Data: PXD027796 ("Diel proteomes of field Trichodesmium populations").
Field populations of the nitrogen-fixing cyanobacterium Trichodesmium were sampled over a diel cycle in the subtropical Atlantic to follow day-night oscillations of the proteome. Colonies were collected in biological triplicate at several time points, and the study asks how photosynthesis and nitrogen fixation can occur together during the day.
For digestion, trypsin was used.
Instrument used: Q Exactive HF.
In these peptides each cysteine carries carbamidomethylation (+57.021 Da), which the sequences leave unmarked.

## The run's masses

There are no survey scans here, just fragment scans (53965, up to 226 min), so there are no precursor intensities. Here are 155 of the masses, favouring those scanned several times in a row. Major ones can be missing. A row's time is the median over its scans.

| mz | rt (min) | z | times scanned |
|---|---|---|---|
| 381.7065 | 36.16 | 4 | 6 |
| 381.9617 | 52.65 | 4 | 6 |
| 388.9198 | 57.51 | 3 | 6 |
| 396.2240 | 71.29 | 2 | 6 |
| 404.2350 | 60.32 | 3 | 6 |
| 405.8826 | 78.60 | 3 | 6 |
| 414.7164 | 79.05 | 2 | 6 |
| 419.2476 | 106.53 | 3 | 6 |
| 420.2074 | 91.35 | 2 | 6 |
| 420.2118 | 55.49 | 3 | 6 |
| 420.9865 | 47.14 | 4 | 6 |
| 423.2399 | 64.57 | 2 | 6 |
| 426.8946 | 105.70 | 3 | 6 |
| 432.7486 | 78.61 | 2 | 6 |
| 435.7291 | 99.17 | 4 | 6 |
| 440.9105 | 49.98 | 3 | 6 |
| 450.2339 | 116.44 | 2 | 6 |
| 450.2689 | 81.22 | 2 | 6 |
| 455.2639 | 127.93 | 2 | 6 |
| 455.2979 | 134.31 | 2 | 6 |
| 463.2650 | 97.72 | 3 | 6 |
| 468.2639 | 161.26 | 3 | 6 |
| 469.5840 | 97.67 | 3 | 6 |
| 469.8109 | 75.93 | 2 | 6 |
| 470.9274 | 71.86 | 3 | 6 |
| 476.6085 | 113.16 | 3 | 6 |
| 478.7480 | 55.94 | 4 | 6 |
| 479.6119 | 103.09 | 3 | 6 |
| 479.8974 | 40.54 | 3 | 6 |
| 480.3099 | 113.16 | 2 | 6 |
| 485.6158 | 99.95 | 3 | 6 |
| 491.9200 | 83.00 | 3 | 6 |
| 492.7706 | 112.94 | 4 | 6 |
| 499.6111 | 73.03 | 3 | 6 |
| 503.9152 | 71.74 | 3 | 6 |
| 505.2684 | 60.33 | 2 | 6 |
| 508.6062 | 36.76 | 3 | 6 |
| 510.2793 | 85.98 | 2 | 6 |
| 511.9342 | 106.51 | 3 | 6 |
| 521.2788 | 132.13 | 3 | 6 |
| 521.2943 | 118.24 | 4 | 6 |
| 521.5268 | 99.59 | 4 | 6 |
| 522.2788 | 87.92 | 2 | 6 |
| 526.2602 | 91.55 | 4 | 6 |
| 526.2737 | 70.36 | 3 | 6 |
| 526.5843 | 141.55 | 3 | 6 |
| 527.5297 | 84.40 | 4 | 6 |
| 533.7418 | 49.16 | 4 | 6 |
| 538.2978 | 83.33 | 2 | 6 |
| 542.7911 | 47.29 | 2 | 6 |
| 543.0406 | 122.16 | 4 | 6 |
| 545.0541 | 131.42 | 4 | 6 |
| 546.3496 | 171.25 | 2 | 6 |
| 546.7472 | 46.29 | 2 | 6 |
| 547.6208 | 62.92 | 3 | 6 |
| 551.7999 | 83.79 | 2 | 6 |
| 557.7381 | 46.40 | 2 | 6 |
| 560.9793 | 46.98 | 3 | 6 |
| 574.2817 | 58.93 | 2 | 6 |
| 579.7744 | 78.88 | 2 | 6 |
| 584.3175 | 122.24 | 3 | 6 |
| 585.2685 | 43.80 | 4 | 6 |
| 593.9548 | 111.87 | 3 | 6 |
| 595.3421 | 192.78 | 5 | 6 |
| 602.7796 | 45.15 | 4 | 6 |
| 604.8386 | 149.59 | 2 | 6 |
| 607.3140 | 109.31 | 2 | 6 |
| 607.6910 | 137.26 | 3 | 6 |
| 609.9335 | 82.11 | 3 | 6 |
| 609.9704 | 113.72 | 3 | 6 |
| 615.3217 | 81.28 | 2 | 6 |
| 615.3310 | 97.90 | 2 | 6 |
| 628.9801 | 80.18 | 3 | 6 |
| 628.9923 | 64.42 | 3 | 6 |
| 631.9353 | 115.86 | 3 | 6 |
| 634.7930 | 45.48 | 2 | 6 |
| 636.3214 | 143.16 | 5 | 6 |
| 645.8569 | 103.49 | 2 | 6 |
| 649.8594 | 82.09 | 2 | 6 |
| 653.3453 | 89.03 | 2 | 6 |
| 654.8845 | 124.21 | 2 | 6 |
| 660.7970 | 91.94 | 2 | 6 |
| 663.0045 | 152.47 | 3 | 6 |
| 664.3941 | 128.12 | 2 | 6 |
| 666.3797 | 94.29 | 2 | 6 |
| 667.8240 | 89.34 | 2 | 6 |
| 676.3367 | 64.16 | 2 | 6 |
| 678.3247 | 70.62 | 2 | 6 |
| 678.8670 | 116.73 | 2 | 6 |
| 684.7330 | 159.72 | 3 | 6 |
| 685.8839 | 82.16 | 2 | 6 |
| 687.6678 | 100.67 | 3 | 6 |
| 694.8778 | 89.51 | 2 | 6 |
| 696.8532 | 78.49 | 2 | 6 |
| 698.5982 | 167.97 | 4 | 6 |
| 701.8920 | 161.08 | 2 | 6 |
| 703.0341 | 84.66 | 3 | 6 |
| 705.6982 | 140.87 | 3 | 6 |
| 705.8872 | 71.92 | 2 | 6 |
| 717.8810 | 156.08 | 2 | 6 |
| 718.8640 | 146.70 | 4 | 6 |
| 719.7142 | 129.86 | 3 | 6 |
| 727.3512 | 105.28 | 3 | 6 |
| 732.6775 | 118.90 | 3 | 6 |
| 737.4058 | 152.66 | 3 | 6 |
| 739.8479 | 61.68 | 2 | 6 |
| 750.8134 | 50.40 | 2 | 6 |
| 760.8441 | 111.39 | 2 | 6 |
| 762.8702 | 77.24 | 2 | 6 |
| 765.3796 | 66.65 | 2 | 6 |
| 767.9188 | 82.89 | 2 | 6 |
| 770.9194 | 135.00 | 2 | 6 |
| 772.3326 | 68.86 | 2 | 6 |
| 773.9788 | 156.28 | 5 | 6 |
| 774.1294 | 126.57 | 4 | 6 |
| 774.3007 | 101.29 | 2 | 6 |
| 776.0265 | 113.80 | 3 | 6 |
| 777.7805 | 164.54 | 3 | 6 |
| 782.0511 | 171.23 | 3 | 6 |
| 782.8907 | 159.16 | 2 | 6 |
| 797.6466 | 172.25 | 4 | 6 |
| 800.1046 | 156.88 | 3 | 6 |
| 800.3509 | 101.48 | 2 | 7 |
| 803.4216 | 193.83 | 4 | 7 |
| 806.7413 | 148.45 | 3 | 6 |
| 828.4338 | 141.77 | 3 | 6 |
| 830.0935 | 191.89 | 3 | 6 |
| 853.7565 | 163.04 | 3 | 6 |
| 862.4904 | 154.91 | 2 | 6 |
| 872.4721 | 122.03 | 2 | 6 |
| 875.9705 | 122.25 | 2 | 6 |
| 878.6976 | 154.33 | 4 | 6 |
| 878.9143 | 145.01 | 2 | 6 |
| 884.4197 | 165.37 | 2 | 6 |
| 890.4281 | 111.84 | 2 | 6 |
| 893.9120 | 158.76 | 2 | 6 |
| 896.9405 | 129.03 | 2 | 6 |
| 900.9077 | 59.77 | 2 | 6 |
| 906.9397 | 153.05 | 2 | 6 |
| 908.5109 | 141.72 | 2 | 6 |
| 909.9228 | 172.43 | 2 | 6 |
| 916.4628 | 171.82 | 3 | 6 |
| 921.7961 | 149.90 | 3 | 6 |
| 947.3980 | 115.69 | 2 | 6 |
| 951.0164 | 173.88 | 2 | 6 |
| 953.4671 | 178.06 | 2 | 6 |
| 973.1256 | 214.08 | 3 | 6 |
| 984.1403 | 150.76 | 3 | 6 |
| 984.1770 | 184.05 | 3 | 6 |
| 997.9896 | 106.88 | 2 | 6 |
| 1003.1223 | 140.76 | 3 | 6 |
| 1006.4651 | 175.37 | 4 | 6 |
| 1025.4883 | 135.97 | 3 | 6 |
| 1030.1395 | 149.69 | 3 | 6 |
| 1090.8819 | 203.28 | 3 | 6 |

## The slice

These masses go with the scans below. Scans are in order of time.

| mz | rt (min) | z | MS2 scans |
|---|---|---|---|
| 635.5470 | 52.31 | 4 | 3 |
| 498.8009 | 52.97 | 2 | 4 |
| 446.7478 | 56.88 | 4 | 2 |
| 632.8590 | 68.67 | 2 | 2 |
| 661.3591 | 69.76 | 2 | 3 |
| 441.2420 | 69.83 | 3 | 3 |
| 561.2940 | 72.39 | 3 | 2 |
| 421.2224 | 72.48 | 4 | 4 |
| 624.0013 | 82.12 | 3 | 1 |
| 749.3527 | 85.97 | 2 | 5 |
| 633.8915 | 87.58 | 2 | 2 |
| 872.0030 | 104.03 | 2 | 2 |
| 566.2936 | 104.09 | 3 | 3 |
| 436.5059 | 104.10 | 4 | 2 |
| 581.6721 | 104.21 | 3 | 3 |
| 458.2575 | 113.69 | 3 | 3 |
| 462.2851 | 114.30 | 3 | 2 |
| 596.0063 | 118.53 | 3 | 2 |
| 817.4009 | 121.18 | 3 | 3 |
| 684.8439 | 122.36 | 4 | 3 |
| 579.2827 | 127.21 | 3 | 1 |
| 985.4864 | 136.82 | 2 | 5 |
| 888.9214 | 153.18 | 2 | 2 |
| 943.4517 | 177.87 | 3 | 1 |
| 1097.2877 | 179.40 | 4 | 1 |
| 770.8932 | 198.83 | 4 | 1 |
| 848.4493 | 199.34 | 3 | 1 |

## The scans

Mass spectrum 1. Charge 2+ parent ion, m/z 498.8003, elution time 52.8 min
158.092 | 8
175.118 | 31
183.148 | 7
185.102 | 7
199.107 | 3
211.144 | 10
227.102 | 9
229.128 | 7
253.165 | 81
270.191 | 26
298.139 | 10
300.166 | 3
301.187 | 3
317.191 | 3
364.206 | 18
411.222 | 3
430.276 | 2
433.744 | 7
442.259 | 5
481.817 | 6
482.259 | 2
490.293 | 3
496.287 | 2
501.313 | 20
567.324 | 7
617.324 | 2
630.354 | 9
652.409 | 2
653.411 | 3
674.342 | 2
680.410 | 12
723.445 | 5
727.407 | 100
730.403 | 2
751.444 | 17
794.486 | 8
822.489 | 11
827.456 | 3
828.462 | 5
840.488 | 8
What each peak is: {"175.118": "y(1)", "317.191": "y(3)", "430.276": "y(4)", "501.313": "y(5)", "630.354": "y(6)", "727.407": "y(7)", "364.206": "y(7)^2", "442.259": "y(8)^2", "270.191": "b(2)", "496.287": "b(4)", "567.324": "b(5)", "680.410": "b(6)", "751.444": "b(7)", "822.489": "b(8)", "158.092": "y(1)-NH3", "229.128": "y(2)-NH3", "300.166": "y(3)-NH3", "433.744": "y(8)-NH3^2", "253.165": "b(2)-NH3", "652.409": "a(6)", "723.445": "a(7)", "794.486": "a(8)", "199.107": "internal-PE-CO", "227.102": "internal-PE", "298.139": "internal-PEA", "411.222": "internal-PEAL", "482.259": "internal-PEALA"}
Ranked matches:
1. LRPEALAAR	99%

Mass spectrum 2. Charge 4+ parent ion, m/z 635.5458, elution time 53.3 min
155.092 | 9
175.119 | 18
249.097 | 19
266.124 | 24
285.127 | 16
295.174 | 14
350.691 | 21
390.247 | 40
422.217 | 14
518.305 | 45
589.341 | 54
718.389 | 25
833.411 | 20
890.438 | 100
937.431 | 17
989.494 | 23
What each peak is: {"175.119": "y(1)", "390.247": "y(3)", "518.305": "y(4)", "589.341": "y(5)", "295.174": "y(5)^2", "718.389": "y(6)", "833.411": "y(7)", "890.438": "y(8)", "989.494": "y(9)", "266.124": "b(2)", "422.217": "b(4)", "285.127": "b(5)^2", "350.691": "y(6)-H2O^2", "249.097": "b(2)-NH3"}
Ranked matches:
1. HQGVM(ox)VGM(ox)GQKDSYVGDEAQSKR	99%

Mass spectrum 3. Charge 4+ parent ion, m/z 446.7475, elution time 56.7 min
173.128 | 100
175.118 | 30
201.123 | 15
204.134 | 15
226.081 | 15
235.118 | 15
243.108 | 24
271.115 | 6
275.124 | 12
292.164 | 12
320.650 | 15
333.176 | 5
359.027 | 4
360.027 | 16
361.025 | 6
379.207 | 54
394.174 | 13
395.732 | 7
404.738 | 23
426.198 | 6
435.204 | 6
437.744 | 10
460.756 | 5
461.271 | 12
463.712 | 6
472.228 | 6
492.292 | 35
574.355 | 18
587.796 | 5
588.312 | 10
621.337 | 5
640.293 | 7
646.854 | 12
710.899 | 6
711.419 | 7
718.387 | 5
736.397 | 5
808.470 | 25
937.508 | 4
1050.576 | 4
What each peak is: {"204.134": "y(2)", "333.176": "y(3)", "461.271": "y(4)", "574.355": "y(5)", "711.419": "y(6)", "808.470": "y(7)", "404.738": "y(7)^2", "937.508": "y(8)", "646.854": "y(11)^2", "710.899": "y(12)^2", "201.123": "b(2)", "395.732": "y(7)-H2O^2", "588.312": "b(5)-H2O", "173.128": "a(2)", "235.118": "internal-PH", "243.108": "internal-NQ", "292.164": "internal-YK"}
Ranked matches:
1. TVYKNQIEPHLKEGK	99%

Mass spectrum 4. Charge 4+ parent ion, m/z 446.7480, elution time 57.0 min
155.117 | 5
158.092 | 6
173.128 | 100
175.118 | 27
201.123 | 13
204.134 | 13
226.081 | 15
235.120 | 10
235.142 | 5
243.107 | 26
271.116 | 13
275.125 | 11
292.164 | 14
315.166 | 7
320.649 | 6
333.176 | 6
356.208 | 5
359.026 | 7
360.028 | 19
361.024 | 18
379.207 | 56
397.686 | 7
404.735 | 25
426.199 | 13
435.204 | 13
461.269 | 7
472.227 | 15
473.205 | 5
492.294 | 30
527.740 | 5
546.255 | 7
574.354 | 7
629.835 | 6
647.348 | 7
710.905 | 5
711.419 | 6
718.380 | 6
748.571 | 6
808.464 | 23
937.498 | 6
The same precursor as scan 3 and at about the same time. Shared peaks include scan 3's y(3), y(4), y(5), y(6), y(7), y(7)^2, y(8) and y(12)^2.
What each peak is: {"204.134": "y(2)", "333.176": "y(3)", "461.269": "y(4)", "574.354": "y(5)", "711.419": "y(6)", "356.208": "y(6)^2", "808.464": "y(7)", "404.735": "y(7)^2", "937.498": "y(8)", "710.905": "y(12)^2", "201.123": "b(2)", "315.166": "y(3)-H2O", "173.128": "a(2)"}
Ranked matches:
1. TVYKNQIEPHLKEGK	99%

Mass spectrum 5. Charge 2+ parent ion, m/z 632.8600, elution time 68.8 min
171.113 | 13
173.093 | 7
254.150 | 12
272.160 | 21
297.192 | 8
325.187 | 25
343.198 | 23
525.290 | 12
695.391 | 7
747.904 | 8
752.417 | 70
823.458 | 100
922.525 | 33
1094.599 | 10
What each peak is: {"525.290": "y(5)", "695.391": "y(7)", "752.417": "y(8)", "823.458": "y(9)", "922.525": "y(10)", "1094.599": "y(12)", "171.113": "b(2)", "272.160": "b(3)", "343.198": "b(4)", "254.150": "b(3)-H2O", "325.187": "b(4)-H2O", "173.093": "internal-AT"}
Ranked matches:
1. VATAVAGAVAHAAR	99%

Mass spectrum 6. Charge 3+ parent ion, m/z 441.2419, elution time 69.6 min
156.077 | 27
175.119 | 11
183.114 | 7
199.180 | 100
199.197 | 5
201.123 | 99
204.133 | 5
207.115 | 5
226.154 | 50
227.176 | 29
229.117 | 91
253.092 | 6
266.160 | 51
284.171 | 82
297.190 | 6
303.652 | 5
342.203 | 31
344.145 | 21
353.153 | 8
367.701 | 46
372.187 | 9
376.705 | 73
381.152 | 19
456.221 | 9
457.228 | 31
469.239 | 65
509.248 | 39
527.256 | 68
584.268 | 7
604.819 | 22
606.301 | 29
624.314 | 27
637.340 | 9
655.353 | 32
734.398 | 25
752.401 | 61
What each peak is: {"284.171": "y(2)", "456.221": "y(4)", "527.256": "y(5)", "655.353": "y(6)", "752.401": "y(7)", "376.705": "y(7)^2", "604.819": "y(11)^2", "227.176": "b(2)", "342.203": "b(3)", "266.160": "y(2)-H2O", "509.248": "y(5)-H2O", "637.340": "y(6)-H2O", "734.398": "y(7)-H2O", "367.701": "y(7)-H2O^2", "199.180": "a(2)", "201.123": "internal-LD-CO", "226.154": "internal-PK", "229.117": "internal-LD", "253.092": "internal-DH", "297.190": "internal-PKA", "344.145": "internal-DLD", "372.187": "internal-KAGD", "381.152": "internal-AGDH", "457.228": "internal-LDLD", "469.239": "internal-PKAGD", "606.301": "internal-PKAGDH"}
Ranked matches:
1. ILDLDPKAGDHK	99%

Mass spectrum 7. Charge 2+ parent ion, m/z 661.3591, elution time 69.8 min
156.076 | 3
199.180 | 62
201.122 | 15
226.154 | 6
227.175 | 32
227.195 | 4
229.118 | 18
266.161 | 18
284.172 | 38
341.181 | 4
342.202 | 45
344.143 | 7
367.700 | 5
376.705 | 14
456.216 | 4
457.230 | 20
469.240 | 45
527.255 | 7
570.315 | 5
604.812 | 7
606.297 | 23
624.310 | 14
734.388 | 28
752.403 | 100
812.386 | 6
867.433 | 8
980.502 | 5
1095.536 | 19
Same neutral mass as scan 6, at another charge and at about the same time. Recurring here: that scan's b(2), b(3), y(2), y(4), y(5), y(7), y(7)^2 and y(11)^2.
What each peak is: {"284.172": "y(2)", "456.216": "y(4)", "527.255": "y(5)", "752.403": "y(7)", "376.705": "y(7)^2", "867.433": "y(8)", "980.502": "y(9)", "1095.536": "y(10)", "604.812": "y(11)^2", "227.175": "b(2)", "342.202": "b(3)", "570.315": "b(5)", "266.161": "y(2)-H2O", "734.388": "y(7)-H2O", "367.700": "y(7)-H2O^2", "199.180": "a(2)", "201.122": "internal-LD-CO", "226.154": "internal-PK", "229.118": "internal-LD", "341.181": "internal-DPK", "344.143": "internal-DLD", "457.230": "internal-LDLD", "469.240": "internal-PKAGD", "606.297": "internal-PKAGDH"}
Ranked matches:
1. ILDLDPKAGDHK	99%

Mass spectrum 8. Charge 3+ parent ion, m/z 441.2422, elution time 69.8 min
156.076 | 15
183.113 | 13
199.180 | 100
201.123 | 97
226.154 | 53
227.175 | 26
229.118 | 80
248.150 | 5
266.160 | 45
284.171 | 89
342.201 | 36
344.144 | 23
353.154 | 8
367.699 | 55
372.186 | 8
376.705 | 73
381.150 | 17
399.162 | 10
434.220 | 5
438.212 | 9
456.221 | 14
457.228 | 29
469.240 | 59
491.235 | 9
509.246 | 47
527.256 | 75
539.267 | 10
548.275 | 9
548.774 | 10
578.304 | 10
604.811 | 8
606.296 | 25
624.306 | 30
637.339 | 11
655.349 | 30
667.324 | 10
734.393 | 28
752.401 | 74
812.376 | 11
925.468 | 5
The same precursor as scan 6 and at about the same time. Shared peaks include scan 6's b(3), y(2), y(4), y(5), y(6), y(7), y(7)^2 and y(11)^2.
What each peak is: {"284.171": "y(2)", "456.221": "y(4)", "527.256": "y(5)", "655.349": "y(6)", "752.401": "y(7)", "376.705": "y(7)^2", "434.220": "y(8)^2", "548.275": "y(10)^2", "604.811": "y(11)^2", "227.175": "b(2)", "342.201": "b(3)", "266.160": "y(2)-H2O", "438.212": "y(4)-H2O", "509.246": "y(5)-H2O", "637.339": "y(6)-H2O", "734.393": "y(7)-H2O", "367.699": "y(7)-H2O^2", "539.267": "y(10)-H2O^2", "199.180": "a(2)", "201.123": "internal-LD-CO", "226.154": "internal-PK", "229.118": "internal-LD", "344.144": "internal-DLD", "372.186": "internal-KAGD", "381.150": "internal-AGDH", "457.228": "internal-LDLD", "469.240": "internal-PKAGD", "606.296": "internal-PKAGDH", "548.774": "y(10)^2 M+1"}
Ranked matches:
1. ILDLDPKAGDHK	99%

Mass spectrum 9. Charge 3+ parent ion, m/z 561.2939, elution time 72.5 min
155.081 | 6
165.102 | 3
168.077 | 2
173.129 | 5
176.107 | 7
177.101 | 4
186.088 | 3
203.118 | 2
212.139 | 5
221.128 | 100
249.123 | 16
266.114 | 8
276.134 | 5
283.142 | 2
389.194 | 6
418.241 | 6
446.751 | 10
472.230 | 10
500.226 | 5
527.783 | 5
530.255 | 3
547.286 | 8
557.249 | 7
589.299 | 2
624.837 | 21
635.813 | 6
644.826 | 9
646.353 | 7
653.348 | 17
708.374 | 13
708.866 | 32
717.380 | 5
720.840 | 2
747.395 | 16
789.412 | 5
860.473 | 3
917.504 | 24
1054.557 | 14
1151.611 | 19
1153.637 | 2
What each peak is: {"418.241": "y(3)", "547.286": "y(4)", "646.353": "y(5)", "747.395": "y(6)", "860.473": "y(7)", "917.504": "y(8)", "1054.557": "y(9)", "527.783": "y(9)^2", "1151.611": "y(10)", "624.837": "y(11)^2", "653.348": "y(12)^2", "717.380": "y(13)^2", "249.123": "b(2)", "530.255": "y(4)-NH3", "644.826": "y(12)-NH3^2", "708.374": "y(13)-H2O^2", "708.866": "y(13)-NH3^2", "221.128": "a(2)", "155.081": "internal-GP", "186.088": "internal-QG", "276.134": "internal-FQ", "283.142": "internal-QGP", "389.194": "internal-GPPH"}
Ranked matches:
1. TFQGPPHGITVERDK	99%

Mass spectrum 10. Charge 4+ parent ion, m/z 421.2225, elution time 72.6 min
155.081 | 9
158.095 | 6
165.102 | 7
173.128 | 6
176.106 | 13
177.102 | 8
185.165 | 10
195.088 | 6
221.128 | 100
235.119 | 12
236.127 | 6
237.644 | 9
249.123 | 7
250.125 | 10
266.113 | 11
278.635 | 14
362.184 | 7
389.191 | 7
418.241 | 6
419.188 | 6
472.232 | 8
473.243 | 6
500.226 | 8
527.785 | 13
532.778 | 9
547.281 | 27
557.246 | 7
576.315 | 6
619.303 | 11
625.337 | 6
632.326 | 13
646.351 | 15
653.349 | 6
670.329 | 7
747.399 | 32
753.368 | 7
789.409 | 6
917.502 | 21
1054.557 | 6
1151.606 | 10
Same neutral mass as scan 9, in a different charge state and at about the same time. The peaks in common include that scan's y(4), y(5), y(6), y(8), y(9), y(9)^2, y(10) and y(12)^2.
What each peak is: {"418.241": "y(3)", "547.281": "y(4)", "646.351": "y(5)", "747.399": "y(6)", "917.502": "y(8)", "1054.557": "y(9)", "527.785": "y(9)^2", "1151.606": "y(10)", "576.315": "y(10)^2", "653.349": "y(12)^2", "249.123": "b(2)", "221.128": "a(2)", "155.081": "internal-GP", "195.088": "internal-HG", "235.119": "internal-PH", "389.191": "internal-GPPH"}
Ranked matches:
1. TFQGPPHGITVERDK	99%

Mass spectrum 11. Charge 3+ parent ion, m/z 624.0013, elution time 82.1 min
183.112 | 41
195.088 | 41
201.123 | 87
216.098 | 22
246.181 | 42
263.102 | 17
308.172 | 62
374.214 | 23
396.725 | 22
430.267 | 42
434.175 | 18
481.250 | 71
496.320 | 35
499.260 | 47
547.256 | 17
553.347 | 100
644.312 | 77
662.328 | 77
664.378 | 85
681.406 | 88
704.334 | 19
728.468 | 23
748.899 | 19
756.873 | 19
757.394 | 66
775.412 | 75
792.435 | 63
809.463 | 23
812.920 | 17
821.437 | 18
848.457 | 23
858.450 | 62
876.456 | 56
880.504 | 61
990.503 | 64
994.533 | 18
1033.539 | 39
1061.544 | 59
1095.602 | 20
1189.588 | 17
What each peak is: {"246.181": "y(2)", "496.320": "y(4)", "553.347": "y(5)", "681.406": "y(6)", "809.463": "y(7)", "880.504": "y(8)", "994.533": "y(9)", "1095.602": "y(10)", "821.437": "y(14)^2", "499.260": "b(4)", "662.328": "b(5)", "775.412": "b(6)", "876.456": "b(7)", "990.503": "b(8)", "1061.544": "b(9)", "1189.588": "b(10)", "812.920": "b(14)^2", "664.378": "y(6)-NH3", "792.435": "y(7)-NH3", "396.725": "y(7)-NH3^2", "481.250": "b(4)-H2O", "644.312": "b(5)-H2O", "757.394": "b(6)-H2O", "858.450": "b(7)-H2O", "201.123": "a(2)", "1033.539": "a(9)", "195.088": "internal-GH", "216.098": "internal-TN", "308.172": "internal-GHL"}
Ranked matches:
1. EVNRYLTNAQQGHLVK	99%

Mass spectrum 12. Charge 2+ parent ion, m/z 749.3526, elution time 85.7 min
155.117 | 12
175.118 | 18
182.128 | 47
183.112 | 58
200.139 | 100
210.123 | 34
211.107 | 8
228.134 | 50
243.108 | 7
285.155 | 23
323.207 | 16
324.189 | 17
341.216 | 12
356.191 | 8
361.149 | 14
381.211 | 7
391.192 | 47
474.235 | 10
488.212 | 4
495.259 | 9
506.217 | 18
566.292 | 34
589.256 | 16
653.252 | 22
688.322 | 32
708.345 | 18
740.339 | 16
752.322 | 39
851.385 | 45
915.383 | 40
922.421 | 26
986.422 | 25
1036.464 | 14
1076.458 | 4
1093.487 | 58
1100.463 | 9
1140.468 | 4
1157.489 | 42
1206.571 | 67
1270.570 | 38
What each peak is: {"175.118": "y(1)", "391.192": "y(3)", "986.422": "y(8)", "1100.463": "y(9)", "1157.489": "y(10)", "1270.570": "y(11)", "228.134": "b(2)", "341.216": "b(3)", "922.421": "y(8)-CH4SO", "1036.464": "y(9)-CH4SO", "1093.487": "y(10)-CH4SO", "1140.468": "y(10)-NH3", "1206.571": "y(11)-CH4SO", "210.123": "b(2)-H2O", "211.107": "b(2)-NH3", "323.207": "b(3)-H2O", "324.189": "b(3)-NH3", "381.211": "b(4)-NH3", "495.259": "b(5)-NH3", "200.139": "a(2)", "740.339": "precursor-H2O^2", "285.155": "internal-LGN"}
Ranked matches:
1. QVLGNDYVM(ox)ASER	99%

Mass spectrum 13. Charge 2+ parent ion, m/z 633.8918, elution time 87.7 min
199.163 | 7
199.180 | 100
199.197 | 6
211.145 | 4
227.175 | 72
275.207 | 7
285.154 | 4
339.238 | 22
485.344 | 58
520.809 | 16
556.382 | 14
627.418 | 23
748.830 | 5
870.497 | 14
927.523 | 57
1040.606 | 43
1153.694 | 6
What each peak is: {"275.207": "y(2)", "485.344": "y(4)", "556.382": "y(5)", "627.418": "y(6)", "870.497": "y(8)", "927.523": "y(9)", "1040.606": "y(10)", "520.809": "y(10)^2", "1153.694": "y(11)", "227.175": "b(2)", "199.180": "a(2)", "211.145": "internal-PL", "285.154": "internal-LGN", "339.238": "internal-PLK"}
Ranked matches:
1. ILLGNEAAPLKK	99%

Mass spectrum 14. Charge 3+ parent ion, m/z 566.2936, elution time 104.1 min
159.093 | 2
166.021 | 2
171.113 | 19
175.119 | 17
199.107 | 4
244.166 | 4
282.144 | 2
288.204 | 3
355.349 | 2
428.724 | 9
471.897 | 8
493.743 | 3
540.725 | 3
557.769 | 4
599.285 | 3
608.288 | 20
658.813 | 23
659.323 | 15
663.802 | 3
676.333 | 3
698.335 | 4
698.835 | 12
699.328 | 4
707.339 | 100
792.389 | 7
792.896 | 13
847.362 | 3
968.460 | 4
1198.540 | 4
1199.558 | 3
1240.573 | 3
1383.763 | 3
What each peak is: {"175.119": "y(1)", "428.724": "y(6)^2", "557.769": "y(8)^2", "608.288": "y(9)^2", "658.813": "y(10)^2", "707.339": "y(11)^2", "471.897": "y(11)^3", "792.389": "y(13)^2", "171.113": "b(2)", "968.460": "y(7)-NH3", "1198.540": "y(9)-NH3", "599.285": "y(9)-H2O^2", "698.335": "y(11)-H2O^2", "698.835": "y(11)-NH3^2", "199.107": "internal-PT", "792.896": "y(13)^2 M+1"}
Ranked matches:
1. LGIPTTEEYRQAYR	99%

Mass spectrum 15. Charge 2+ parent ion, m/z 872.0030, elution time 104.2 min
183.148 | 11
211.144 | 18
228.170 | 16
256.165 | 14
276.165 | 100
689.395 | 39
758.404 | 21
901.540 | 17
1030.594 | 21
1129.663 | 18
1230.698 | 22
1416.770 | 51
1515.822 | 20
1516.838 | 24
What each peak is: {"276.165": "y(2)", "689.395": "y(6)", "901.540": "y(8)", "1030.594": "y(9)", "1129.663": "y(10)", "1230.698": "y(11)", "1416.770": "y(13)", "1515.822": "y(14)", "228.170": "b(2)", "211.144": "b(2)-NH3"}
Ranked matches:
1. VKVGETVELVGIKDTR	99%

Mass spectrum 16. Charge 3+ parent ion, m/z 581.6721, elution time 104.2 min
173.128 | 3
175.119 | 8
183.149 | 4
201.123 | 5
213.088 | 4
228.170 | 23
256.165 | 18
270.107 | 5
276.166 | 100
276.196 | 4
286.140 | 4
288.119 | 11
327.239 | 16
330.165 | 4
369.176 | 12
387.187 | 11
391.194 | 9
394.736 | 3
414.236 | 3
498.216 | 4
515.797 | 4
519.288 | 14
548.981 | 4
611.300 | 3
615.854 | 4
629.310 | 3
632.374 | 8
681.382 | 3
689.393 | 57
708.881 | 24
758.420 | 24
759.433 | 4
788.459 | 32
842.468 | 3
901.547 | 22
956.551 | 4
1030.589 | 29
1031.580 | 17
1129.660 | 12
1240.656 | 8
The same neutral mass as scan 15, at another charge and at about the same time. Shared peaks include that scan's b(2), y(2), y(6), y(8), y(9) and y(10).
What each peak is: {"175.119": "y(1)", "276.166": "y(2)", "391.194": "y(3)", "519.288": "y(4)", "632.374": "y(5)", "689.393": "y(6)", "788.459": "y(7)", "394.736": "y(7)^2", "901.547": "y(8)", "1030.589": "y(9)", "515.797": "y(9)^2", "1129.660": "y(10)", "615.854": "y(11)^2", "708.881": "y(13)^2", "758.420": "y(14)^2", "228.170": "b(2)", "327.239": "b(3)", "842.468": "b(8)", "173.128": "internal-TV-CO", "201.123": "internal-TV", "270.107": "internal-GET-H2O", "286.140": "internal-VGE", "288.119": "internal-GET", "330.165": "internal-ETV", "387.187": "internal-VGET", "414.236": "internal-KVGE"}
Ranked matches:
1. VKVGETVELVGIKDTR	99%

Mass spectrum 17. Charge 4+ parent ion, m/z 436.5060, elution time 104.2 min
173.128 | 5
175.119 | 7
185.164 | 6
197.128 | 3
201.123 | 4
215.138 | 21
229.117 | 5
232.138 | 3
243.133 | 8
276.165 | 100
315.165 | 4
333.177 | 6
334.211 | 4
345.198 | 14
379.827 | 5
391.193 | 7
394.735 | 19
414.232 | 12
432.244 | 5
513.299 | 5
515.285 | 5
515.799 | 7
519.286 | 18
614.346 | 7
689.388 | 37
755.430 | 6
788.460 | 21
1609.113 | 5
Same neutral mass as scan 16, at another charge and at about the same time. The peaks in common include that scan's y(1), y(2), y(3), y(4), y(6), y(7), y(7)^2 and y(9)^2.
What each peak is: {"175.119": "y(1)", "276.165": "y(2)", "391.193": "y(3)", "519.286": "y(4)", "689.388": "y(6)", "345.198": "y(6)^2", "788.460": "y(7)", "394.735": "y(7)^2", "515.799": "y(9)^2", "513.299": "b(5)", "614.346": "b(6)", "432.244": "precursor-NH3^4", "173.128": "internal-TV-CO", "201.123": "internal-TV", "215.138": "internal-EL-CO", "229.117": "internal-VE", "243.133": "internal-EL", "414.232": "internal-KVGE"}
Ranked matches:
1. VKVGETVELVGIKDTR	98%

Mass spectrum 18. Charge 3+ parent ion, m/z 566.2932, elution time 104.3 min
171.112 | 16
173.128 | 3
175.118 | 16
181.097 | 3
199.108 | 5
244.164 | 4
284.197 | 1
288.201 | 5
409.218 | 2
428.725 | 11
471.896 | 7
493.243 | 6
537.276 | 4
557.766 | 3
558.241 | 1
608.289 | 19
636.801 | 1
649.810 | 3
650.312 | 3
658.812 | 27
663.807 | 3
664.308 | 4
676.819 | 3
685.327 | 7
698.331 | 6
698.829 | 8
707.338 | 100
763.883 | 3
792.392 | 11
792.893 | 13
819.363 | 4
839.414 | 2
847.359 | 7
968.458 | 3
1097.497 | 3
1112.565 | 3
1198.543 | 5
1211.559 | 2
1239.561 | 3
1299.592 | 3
Same precursor as scan 14 and at about the same time. Recurring here: that scan's y(1), y(6)^2, y(8)^2, y(9)^2, y(10)^2, y(11)^2, y(11)^3 and y(13)^2.
What each peak is: {"175.118": "y(1)", "409.218": "y(3)", "537.276": "y(4)", "428.725": "y(6)^2", "493.243": "y(7)^2", "557.766": "y(8)^2", "608.289": "y(9)^2", "658.812": "y(10)^2", "707.338": "y(11)^2", "471.896": "y(11)^3", "763.883": "y(12)^2", "792.392": "y(13)^2", "171.112": "b(2)", "284.197": "b(3)", "839.414": "y(6)-NH3", "968.458": "y(7)-NH3", "1097.497": "y(8)-NH3", "1198.543": "y(9)-NH3", "1299.592": "y(10)-NH3", "649.810": "y(10)-H2O^2", "698.331": "y(11)-H2O^2", "698.829": "y(11)-NH3^2", "181.097": "internal-PT-H2O", "199.108": "internal-PT", "558.241": "internal-PTTEE", "650.312": "y(10)-H2O^2 M+1", "792.893": "y(13)^2 M+1"}
Ranked matches:
1. LGIPTTEEYRQAYR	99%

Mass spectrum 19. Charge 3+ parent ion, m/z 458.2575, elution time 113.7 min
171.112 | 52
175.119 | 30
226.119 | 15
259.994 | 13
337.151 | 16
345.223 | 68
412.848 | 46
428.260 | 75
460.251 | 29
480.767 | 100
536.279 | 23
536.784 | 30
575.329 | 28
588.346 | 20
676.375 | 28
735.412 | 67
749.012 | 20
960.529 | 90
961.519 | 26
What each peak is: {"175.119": "y(1)", "345.223": "y(3)", "460.251": "y(4)", "588.346": "y(5)", "735.412": "y(6)", "960.529": "y(8)", "480.767": "y(8)^2", "171.112": "b(2)", "536.279": "y(9)-H2O^2", "226.119": "internal-PQ", "536.784": "y(9)-H2O^2 M+1"}
Ranked matches:
1. LGIEPQFKDGLR	99%

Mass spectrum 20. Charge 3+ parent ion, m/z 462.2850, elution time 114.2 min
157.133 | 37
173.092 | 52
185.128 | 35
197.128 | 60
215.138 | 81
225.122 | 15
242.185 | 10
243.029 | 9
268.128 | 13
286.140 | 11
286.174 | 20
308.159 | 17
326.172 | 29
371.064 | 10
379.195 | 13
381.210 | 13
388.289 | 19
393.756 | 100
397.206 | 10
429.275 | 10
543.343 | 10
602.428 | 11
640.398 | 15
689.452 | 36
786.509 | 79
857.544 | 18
What each peak is: {"388.289": "y(3)", "602.428": "y(5)", "689.452": "y(6)", "786.509": "y(7)", "393.756": "y(7)^2", "857.544": "y(8)", "429.275": "y(8)^2", "242.185": "y(2)-H2O", "225.122": "b(2)-H2O", "326.172": "b(3)-H2O", "397.206": "b(4)-H2O", "215.138": "a(2)", "157.133": "internal-AL-CO", "173.092": "internal-TA", "185.128": "internal-AL", "268.128": "internal-PST-H2O", "286.140": "internal-PST", "286.174": "internal-ITA", "640.398": "internal-PSTIKI"}
Ranked matches:
1. EITALAPSTIKIK	45%
2. EITALAPSTLKIK	45%
Mass alone cannot separate the I and L versions.

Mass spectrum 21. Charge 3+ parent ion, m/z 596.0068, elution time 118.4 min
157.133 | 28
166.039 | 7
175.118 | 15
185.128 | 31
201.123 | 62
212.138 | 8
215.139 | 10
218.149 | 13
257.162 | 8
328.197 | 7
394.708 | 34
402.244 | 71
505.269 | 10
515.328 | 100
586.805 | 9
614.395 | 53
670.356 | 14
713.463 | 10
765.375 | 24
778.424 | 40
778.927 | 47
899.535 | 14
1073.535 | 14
What each peak is: {"175.118": "y(1)", "402.244": "y(4)", "515.328": "y(5)", "614.395": "y(6)", "713.463": "y(7)", "899.535": "y(9)", "394.708": "b(6)^2", "1073.535": "b(9)", "586.805": "b(10)^2", "257.162": "y(2)-NH3", "328.197": "y(3)-NH3", "212.138": "b(2)-CH4SO"}
Ranked matches:
1. KM(ox)NRLEVGEVVIGAVR	90%

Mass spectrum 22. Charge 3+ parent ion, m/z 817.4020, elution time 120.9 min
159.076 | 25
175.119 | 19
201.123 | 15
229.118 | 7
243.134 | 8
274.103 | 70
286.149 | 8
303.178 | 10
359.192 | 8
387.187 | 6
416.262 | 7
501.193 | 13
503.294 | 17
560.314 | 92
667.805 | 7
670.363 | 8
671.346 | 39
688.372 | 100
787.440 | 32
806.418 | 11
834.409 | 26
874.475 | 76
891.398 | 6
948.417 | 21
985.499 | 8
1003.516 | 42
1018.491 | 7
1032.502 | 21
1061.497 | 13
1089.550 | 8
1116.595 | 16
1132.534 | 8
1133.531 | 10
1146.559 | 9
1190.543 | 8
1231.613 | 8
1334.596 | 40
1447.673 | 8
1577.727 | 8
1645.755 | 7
What each peak is: {"175.119": "y(1)", "303.178": "y(2)", "416.262": "y(3)", "503.294": "y(4)", "560.314": "y(5)", "688.372": "y(6)", "787.440": "y(7)", "874.475": "y(8)", "1003.516": "y(9)", "1116.595": "y(10)", "1146.559": "y(22)^2", "159.076": "b(2)", "1132.534": "b(12)", "1334.596": "b(14)", "667.805": "b(14)^2", "1447.673": "b(15)", "286.149": "y(2)-NH3", "670.363": "y(6)-H2O", "671.346": "y(6)-NH3", "985.499": "y(9)-H2O", "1645.755": "b(17)-H2O", "201.123": "internal-SI", "229.118": "internal-DL", "243.134": "internal-LE", "1133.531": "b(12) M+1"}
Ranked matches:
1. SAADAAGRFPSTSDLESVQGSIQR	98%

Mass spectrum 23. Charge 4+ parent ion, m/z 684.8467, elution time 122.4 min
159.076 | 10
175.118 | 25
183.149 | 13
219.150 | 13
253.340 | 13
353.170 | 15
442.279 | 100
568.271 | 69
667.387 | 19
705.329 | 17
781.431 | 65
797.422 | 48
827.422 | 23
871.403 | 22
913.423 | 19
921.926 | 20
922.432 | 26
What each peak is: {"175.118": "y(1)", "568.271": "y(4)", "705.329": "y(5)", "353.170": "y(5)^2", "871.403": "y(14)^2", "921.926": "y(15)^2", "442.279": "b(4)", "667.387": "b(6)", "781.431": "b(7)", "797.422": "b(14)^2", "922.432": "y(15)^2 M+1"}
Ranked matches:
1. RATLPQNLTQAQRDYFGAHTYER	90%

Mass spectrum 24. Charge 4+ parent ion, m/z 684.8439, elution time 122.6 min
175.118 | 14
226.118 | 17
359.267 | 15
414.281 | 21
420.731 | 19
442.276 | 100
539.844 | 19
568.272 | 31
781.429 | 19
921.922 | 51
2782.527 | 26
The same precursor as scan 23 and at about the same time. Shared peaks include that scan's b(4), b(7), y(1), y(4) and y(15)^2.
What each peak is: {"175.118": "y(1)", "568.272": "y(4)", "921.922": "y(15)^2", "442.276": "b(4)", "781.429": "b(7)", "414.281": "a(4)", "226.118": "internal-PQ"}
Ranked matches:
1. RATLPQNLTQAQRDYFGAHTYER	60%

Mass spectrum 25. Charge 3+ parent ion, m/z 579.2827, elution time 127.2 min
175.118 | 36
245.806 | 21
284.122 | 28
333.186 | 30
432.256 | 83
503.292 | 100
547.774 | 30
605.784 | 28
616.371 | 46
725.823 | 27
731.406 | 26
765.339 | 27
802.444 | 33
What each peak is: {"175.118": "y(1)", "333.186": "y(3)", "432.256": "y(4)", "503.292": "y(5)", "616.371": "y(6)", "731.406": "y(7)", "802.444": "y(8)"}
Ranked matches:
1. SGETEDTTIADLAVGTR	90%

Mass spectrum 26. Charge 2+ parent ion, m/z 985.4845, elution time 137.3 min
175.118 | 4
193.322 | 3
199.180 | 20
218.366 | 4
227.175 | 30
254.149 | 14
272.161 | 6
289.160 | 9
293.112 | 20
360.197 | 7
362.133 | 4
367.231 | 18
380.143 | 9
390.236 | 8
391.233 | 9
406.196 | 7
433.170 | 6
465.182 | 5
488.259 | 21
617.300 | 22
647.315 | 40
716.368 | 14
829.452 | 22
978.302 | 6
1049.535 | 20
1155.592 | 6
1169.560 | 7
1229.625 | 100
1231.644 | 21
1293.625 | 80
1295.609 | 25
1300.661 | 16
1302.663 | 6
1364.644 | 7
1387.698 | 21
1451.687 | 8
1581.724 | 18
What each peak is: {"175.118": "y(1)", "289.160": "y(3)", "360.197": "y(4)", "488.259": "y(5)", "617.300": "y(6)", "716.368": "y(7)", "829.452": "y(8)", "1049.535": "y(10)", "1293.625": "y(12)", "647.315": "y(12)^2", "1364.644": "y(13)", "1451.687": "y(14)", "227.175": "b(2)", "390.236": "b(3)", "1229.625": "y(12)-CH4SO", "1300.661": "y(13)-CH4SO", "1387.698": "y(14)-CH4SO", "199.180": "a(2)", "293.112": "internal-YE", "362.133": "internal-YES-H2O", "380.143": "internal-YES", "406.196": "internal-LYE", "465.182": "internal-PM(ox)GY"}
Ranked matches:
1. LLYESAPM(ox)GYLVEQAGGR	99%

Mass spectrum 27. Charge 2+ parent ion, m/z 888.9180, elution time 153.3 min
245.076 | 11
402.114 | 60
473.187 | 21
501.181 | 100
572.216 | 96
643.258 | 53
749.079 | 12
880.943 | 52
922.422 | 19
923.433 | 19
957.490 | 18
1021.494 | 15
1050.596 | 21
What each peak is: {"922.422": "y(9)", "1021.494": "y(10)", "402.114": "b(3)", "501.181": "b(4)", "572.216": "b(5)", "643.258": "b(6)", "957.490": "y(10)-CH4SO", "245.076": "a(2)", "473.187": "a(4)", "923.433": "y(9) M+1"}
Ranked matches:
1. (ac)-DDEVAALVVDNGSGM(ox)VK	90%

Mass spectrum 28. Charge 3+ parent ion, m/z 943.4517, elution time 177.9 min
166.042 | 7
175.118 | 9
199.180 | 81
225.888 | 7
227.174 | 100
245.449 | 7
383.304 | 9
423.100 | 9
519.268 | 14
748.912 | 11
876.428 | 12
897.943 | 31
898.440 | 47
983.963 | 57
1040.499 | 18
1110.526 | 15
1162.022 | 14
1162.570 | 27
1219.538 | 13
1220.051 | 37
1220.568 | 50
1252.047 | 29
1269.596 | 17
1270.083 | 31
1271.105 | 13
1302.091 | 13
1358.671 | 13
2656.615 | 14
What each peak is: {"175.118": "y(1)", "519.268": "y(4)", "876.428": "y(7)", "897.943": "y(15)^2", "983.963": "y(17)^2", "1040.499": "y(18)^2", "227.174": "b(2)", "199.180": "a(2)", "423.100": "internal-DCM(ox)", "898.440": "y(15)^2 M+1"}
Ranked matches:
1. LLVDCM(ox)LGDQTLFTRGDEVEASWR selected as M+1	90%

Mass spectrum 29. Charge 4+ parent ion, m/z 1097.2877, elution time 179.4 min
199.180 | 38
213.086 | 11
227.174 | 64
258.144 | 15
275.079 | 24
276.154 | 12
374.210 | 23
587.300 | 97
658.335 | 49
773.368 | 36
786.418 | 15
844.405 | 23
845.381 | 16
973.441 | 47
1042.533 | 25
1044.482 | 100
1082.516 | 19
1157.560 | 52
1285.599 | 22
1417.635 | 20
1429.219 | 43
What each peak is: no ion series assigned
Ranked matches: none found

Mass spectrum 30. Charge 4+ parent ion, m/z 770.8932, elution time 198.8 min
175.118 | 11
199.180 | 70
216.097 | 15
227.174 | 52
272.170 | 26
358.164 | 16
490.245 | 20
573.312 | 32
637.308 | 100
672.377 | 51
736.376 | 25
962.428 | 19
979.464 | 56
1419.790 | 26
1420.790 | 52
What each peak is: {"175.118": "y(1)", "272.170": "y(2)", "490.245": "y(4)", "637.308": "y(5)", "736.376": "y(6)", "979.464": "y(8)", "227.174": "b(2)", "573.312": "y(5)-CH4SO", "672.377": "y(6)-CH4SO", "962.428": "y(8)-NH3", "199.180": "a(2)", "216.097": "internal-SQ"}
Ranked matches:
1. LLLDEIGLRVVSQATGDGTYNEVFM(ox)APR	90%

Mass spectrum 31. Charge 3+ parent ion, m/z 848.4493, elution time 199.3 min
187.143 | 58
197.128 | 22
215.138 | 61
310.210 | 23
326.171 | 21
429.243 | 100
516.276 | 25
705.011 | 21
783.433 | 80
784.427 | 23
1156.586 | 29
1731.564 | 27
What each peak is: {"429.243": "y(4)", "516.276": "y(5)", "783.433": "y(8)", "215.138": "b(2)", "1156.586": "y(21)-NH3^2", "197.128": "b(2)-H2O", "310.210": "b(3)-H2O", "187.143": "a(2)"}
Ranked matches:
1. LTLTEVSNFVWHGYLPGISPGQK	60%

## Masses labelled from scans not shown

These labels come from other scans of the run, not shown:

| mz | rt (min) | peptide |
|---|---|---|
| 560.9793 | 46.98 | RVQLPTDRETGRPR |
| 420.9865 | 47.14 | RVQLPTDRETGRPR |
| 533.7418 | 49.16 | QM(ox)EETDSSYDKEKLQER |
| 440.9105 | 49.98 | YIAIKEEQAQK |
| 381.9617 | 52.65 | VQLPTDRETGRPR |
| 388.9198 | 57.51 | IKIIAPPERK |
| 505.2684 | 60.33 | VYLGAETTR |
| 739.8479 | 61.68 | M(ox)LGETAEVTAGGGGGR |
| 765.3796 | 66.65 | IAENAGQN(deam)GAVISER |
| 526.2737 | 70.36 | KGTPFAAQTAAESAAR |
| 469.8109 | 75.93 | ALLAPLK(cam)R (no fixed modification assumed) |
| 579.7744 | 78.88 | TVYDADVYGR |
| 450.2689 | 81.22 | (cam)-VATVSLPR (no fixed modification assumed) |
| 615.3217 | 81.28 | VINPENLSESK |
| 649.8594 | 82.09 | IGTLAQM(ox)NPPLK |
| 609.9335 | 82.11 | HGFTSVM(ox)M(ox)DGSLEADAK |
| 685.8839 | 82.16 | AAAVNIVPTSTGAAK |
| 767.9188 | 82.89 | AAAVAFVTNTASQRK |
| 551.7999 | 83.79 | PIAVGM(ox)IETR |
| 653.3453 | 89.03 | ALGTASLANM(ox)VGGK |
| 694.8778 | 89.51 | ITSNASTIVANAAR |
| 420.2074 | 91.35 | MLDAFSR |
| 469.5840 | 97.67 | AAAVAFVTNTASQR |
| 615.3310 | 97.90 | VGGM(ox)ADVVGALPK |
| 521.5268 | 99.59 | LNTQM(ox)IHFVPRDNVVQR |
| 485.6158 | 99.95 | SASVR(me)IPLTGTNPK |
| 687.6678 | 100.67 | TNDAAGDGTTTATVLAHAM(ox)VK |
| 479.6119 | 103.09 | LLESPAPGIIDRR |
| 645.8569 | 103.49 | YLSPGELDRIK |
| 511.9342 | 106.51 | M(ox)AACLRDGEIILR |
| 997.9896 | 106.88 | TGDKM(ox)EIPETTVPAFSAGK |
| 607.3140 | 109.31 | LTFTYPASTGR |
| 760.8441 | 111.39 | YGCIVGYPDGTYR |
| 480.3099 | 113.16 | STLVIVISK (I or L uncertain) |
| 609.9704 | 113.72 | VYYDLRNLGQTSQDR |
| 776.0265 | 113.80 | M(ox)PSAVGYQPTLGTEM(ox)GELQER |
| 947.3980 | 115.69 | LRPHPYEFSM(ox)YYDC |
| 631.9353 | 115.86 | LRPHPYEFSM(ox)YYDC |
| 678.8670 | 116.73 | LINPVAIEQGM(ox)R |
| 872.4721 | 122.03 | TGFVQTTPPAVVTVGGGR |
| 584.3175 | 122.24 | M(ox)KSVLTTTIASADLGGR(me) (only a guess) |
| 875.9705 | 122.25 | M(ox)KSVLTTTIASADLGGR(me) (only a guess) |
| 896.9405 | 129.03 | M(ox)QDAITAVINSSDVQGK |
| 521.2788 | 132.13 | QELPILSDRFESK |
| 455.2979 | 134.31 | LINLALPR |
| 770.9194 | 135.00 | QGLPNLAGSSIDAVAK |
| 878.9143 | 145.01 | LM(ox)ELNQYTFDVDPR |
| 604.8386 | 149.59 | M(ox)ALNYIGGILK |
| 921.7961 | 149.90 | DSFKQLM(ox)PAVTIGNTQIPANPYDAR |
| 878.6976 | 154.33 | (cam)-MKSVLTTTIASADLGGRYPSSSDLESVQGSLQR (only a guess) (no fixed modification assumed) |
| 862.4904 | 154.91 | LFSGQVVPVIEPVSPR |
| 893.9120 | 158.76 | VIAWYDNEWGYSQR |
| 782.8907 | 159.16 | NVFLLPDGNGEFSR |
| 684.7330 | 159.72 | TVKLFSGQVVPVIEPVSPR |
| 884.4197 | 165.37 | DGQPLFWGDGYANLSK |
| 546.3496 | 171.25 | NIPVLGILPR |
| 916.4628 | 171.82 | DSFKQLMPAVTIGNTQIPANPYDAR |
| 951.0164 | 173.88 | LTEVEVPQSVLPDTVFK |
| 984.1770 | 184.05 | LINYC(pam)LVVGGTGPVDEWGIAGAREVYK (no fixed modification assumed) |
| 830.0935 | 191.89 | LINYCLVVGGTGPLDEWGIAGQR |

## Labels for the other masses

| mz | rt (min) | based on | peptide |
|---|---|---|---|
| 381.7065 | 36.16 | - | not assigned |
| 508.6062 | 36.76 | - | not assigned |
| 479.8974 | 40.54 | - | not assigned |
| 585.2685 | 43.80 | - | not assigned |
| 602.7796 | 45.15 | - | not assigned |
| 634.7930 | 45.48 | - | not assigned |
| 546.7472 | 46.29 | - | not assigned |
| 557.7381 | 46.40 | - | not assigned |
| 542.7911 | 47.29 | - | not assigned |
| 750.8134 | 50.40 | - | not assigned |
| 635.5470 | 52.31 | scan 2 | HQGVM(ox)VGM(ox)GQKDSYVGDEAQSKR |
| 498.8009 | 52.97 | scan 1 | LRPEALAAR |
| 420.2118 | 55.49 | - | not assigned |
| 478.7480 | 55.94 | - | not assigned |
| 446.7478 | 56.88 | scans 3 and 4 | TVYKNQIEPHLKEGK |
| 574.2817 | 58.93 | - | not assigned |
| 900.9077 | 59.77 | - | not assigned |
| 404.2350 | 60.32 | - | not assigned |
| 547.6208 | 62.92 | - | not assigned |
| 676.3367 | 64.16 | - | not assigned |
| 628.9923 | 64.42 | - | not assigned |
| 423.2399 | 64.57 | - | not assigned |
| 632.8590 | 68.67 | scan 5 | VATAVAGAVAHAAR |
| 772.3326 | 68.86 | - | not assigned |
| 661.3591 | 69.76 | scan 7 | ILDLDPKAGDHK |
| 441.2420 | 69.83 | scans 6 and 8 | ILDLDPKAGDHK |
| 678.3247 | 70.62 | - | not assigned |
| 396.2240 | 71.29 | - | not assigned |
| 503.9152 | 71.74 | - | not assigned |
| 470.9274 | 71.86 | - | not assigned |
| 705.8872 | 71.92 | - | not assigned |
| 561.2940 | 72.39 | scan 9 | TFQGPPHGITVERDK |
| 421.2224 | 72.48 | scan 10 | TFQGPPHGITVERDK |
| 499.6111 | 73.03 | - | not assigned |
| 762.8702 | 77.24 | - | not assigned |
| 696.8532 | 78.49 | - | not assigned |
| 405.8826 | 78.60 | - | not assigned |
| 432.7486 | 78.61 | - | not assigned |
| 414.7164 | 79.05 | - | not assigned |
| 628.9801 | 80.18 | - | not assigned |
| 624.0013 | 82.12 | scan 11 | EVNRYLTNAQQGHLVK |
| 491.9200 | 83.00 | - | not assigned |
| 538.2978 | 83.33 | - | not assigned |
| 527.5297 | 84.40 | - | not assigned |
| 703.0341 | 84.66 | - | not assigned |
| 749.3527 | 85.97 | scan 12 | QVLGNDYVM(ox)ASER |
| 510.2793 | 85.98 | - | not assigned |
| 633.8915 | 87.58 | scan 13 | ILLGNEAAPLKK |
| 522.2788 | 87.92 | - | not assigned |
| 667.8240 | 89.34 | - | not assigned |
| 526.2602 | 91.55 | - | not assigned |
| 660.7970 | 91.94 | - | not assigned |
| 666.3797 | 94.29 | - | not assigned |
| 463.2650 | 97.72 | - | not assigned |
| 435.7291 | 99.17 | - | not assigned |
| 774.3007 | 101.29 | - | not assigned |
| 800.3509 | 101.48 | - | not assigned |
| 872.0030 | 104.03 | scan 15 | VKVGETVELVGIKDTR |
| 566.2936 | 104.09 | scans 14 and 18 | LGIPTTEEYRQAYR |
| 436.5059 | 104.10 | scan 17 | VKVGETVELVGIKDTR |
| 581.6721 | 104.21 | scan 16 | VKVGETVELVGIKDTR |
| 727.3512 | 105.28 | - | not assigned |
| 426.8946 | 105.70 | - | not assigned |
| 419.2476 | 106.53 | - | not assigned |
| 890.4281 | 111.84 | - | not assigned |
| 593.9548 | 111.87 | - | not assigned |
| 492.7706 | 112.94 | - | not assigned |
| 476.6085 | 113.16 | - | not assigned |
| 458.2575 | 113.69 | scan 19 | LGIEPQFKDGLR |
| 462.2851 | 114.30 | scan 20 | EITALAPSTIKIK (I or L uncertain) |
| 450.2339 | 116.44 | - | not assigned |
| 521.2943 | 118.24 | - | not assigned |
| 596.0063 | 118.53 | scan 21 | KM(ox)NRLEVGEVVIGAVR |
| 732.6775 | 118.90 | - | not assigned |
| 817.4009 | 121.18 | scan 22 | SAADAAGRFPSTSDLESVQGSIQR |
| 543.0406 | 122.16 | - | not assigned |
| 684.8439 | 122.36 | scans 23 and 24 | RATLPQNLTQAQRDYFGAHTYER |
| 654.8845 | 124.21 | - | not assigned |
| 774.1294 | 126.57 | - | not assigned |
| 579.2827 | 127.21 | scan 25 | SGETEDTTIADLAVGTR |
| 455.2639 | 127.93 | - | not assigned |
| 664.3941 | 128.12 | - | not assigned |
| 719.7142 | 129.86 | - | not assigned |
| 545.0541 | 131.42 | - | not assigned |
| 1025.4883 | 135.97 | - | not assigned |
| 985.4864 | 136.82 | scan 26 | LLYESAPM(ox)GYLVEQAGGR |
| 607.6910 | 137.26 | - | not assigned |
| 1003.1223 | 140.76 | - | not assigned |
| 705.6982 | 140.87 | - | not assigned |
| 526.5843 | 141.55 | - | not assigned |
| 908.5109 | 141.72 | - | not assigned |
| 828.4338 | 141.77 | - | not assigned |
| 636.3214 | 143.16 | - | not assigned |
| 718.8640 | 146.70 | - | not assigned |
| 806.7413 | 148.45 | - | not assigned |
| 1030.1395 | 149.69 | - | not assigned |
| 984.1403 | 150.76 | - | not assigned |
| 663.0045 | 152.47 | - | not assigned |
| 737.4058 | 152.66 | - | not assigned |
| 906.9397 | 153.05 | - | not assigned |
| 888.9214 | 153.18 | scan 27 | (ac)-DDEVAALVVDNGSGM(ox)VK |
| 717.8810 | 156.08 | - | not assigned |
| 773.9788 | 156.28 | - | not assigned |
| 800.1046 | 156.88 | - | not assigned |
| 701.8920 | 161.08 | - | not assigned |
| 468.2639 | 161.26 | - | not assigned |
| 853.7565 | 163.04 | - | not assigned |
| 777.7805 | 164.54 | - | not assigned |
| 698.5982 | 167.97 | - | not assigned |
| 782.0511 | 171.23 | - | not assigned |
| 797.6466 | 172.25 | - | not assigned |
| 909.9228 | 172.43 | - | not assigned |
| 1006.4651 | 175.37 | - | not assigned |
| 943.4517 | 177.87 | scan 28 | LLVDCM(ox)LGDQTLFTRGDEVEASWR selected as M+1 |
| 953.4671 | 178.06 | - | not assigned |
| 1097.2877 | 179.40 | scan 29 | not assigned |
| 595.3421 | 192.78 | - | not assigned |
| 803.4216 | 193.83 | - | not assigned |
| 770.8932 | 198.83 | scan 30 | LLLDEIGLRVVSQATGDGTYNEVFM(ox)APR |
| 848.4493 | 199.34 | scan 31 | LTLTEVSNFVWHGYLPGISPGQK (uncertain) |
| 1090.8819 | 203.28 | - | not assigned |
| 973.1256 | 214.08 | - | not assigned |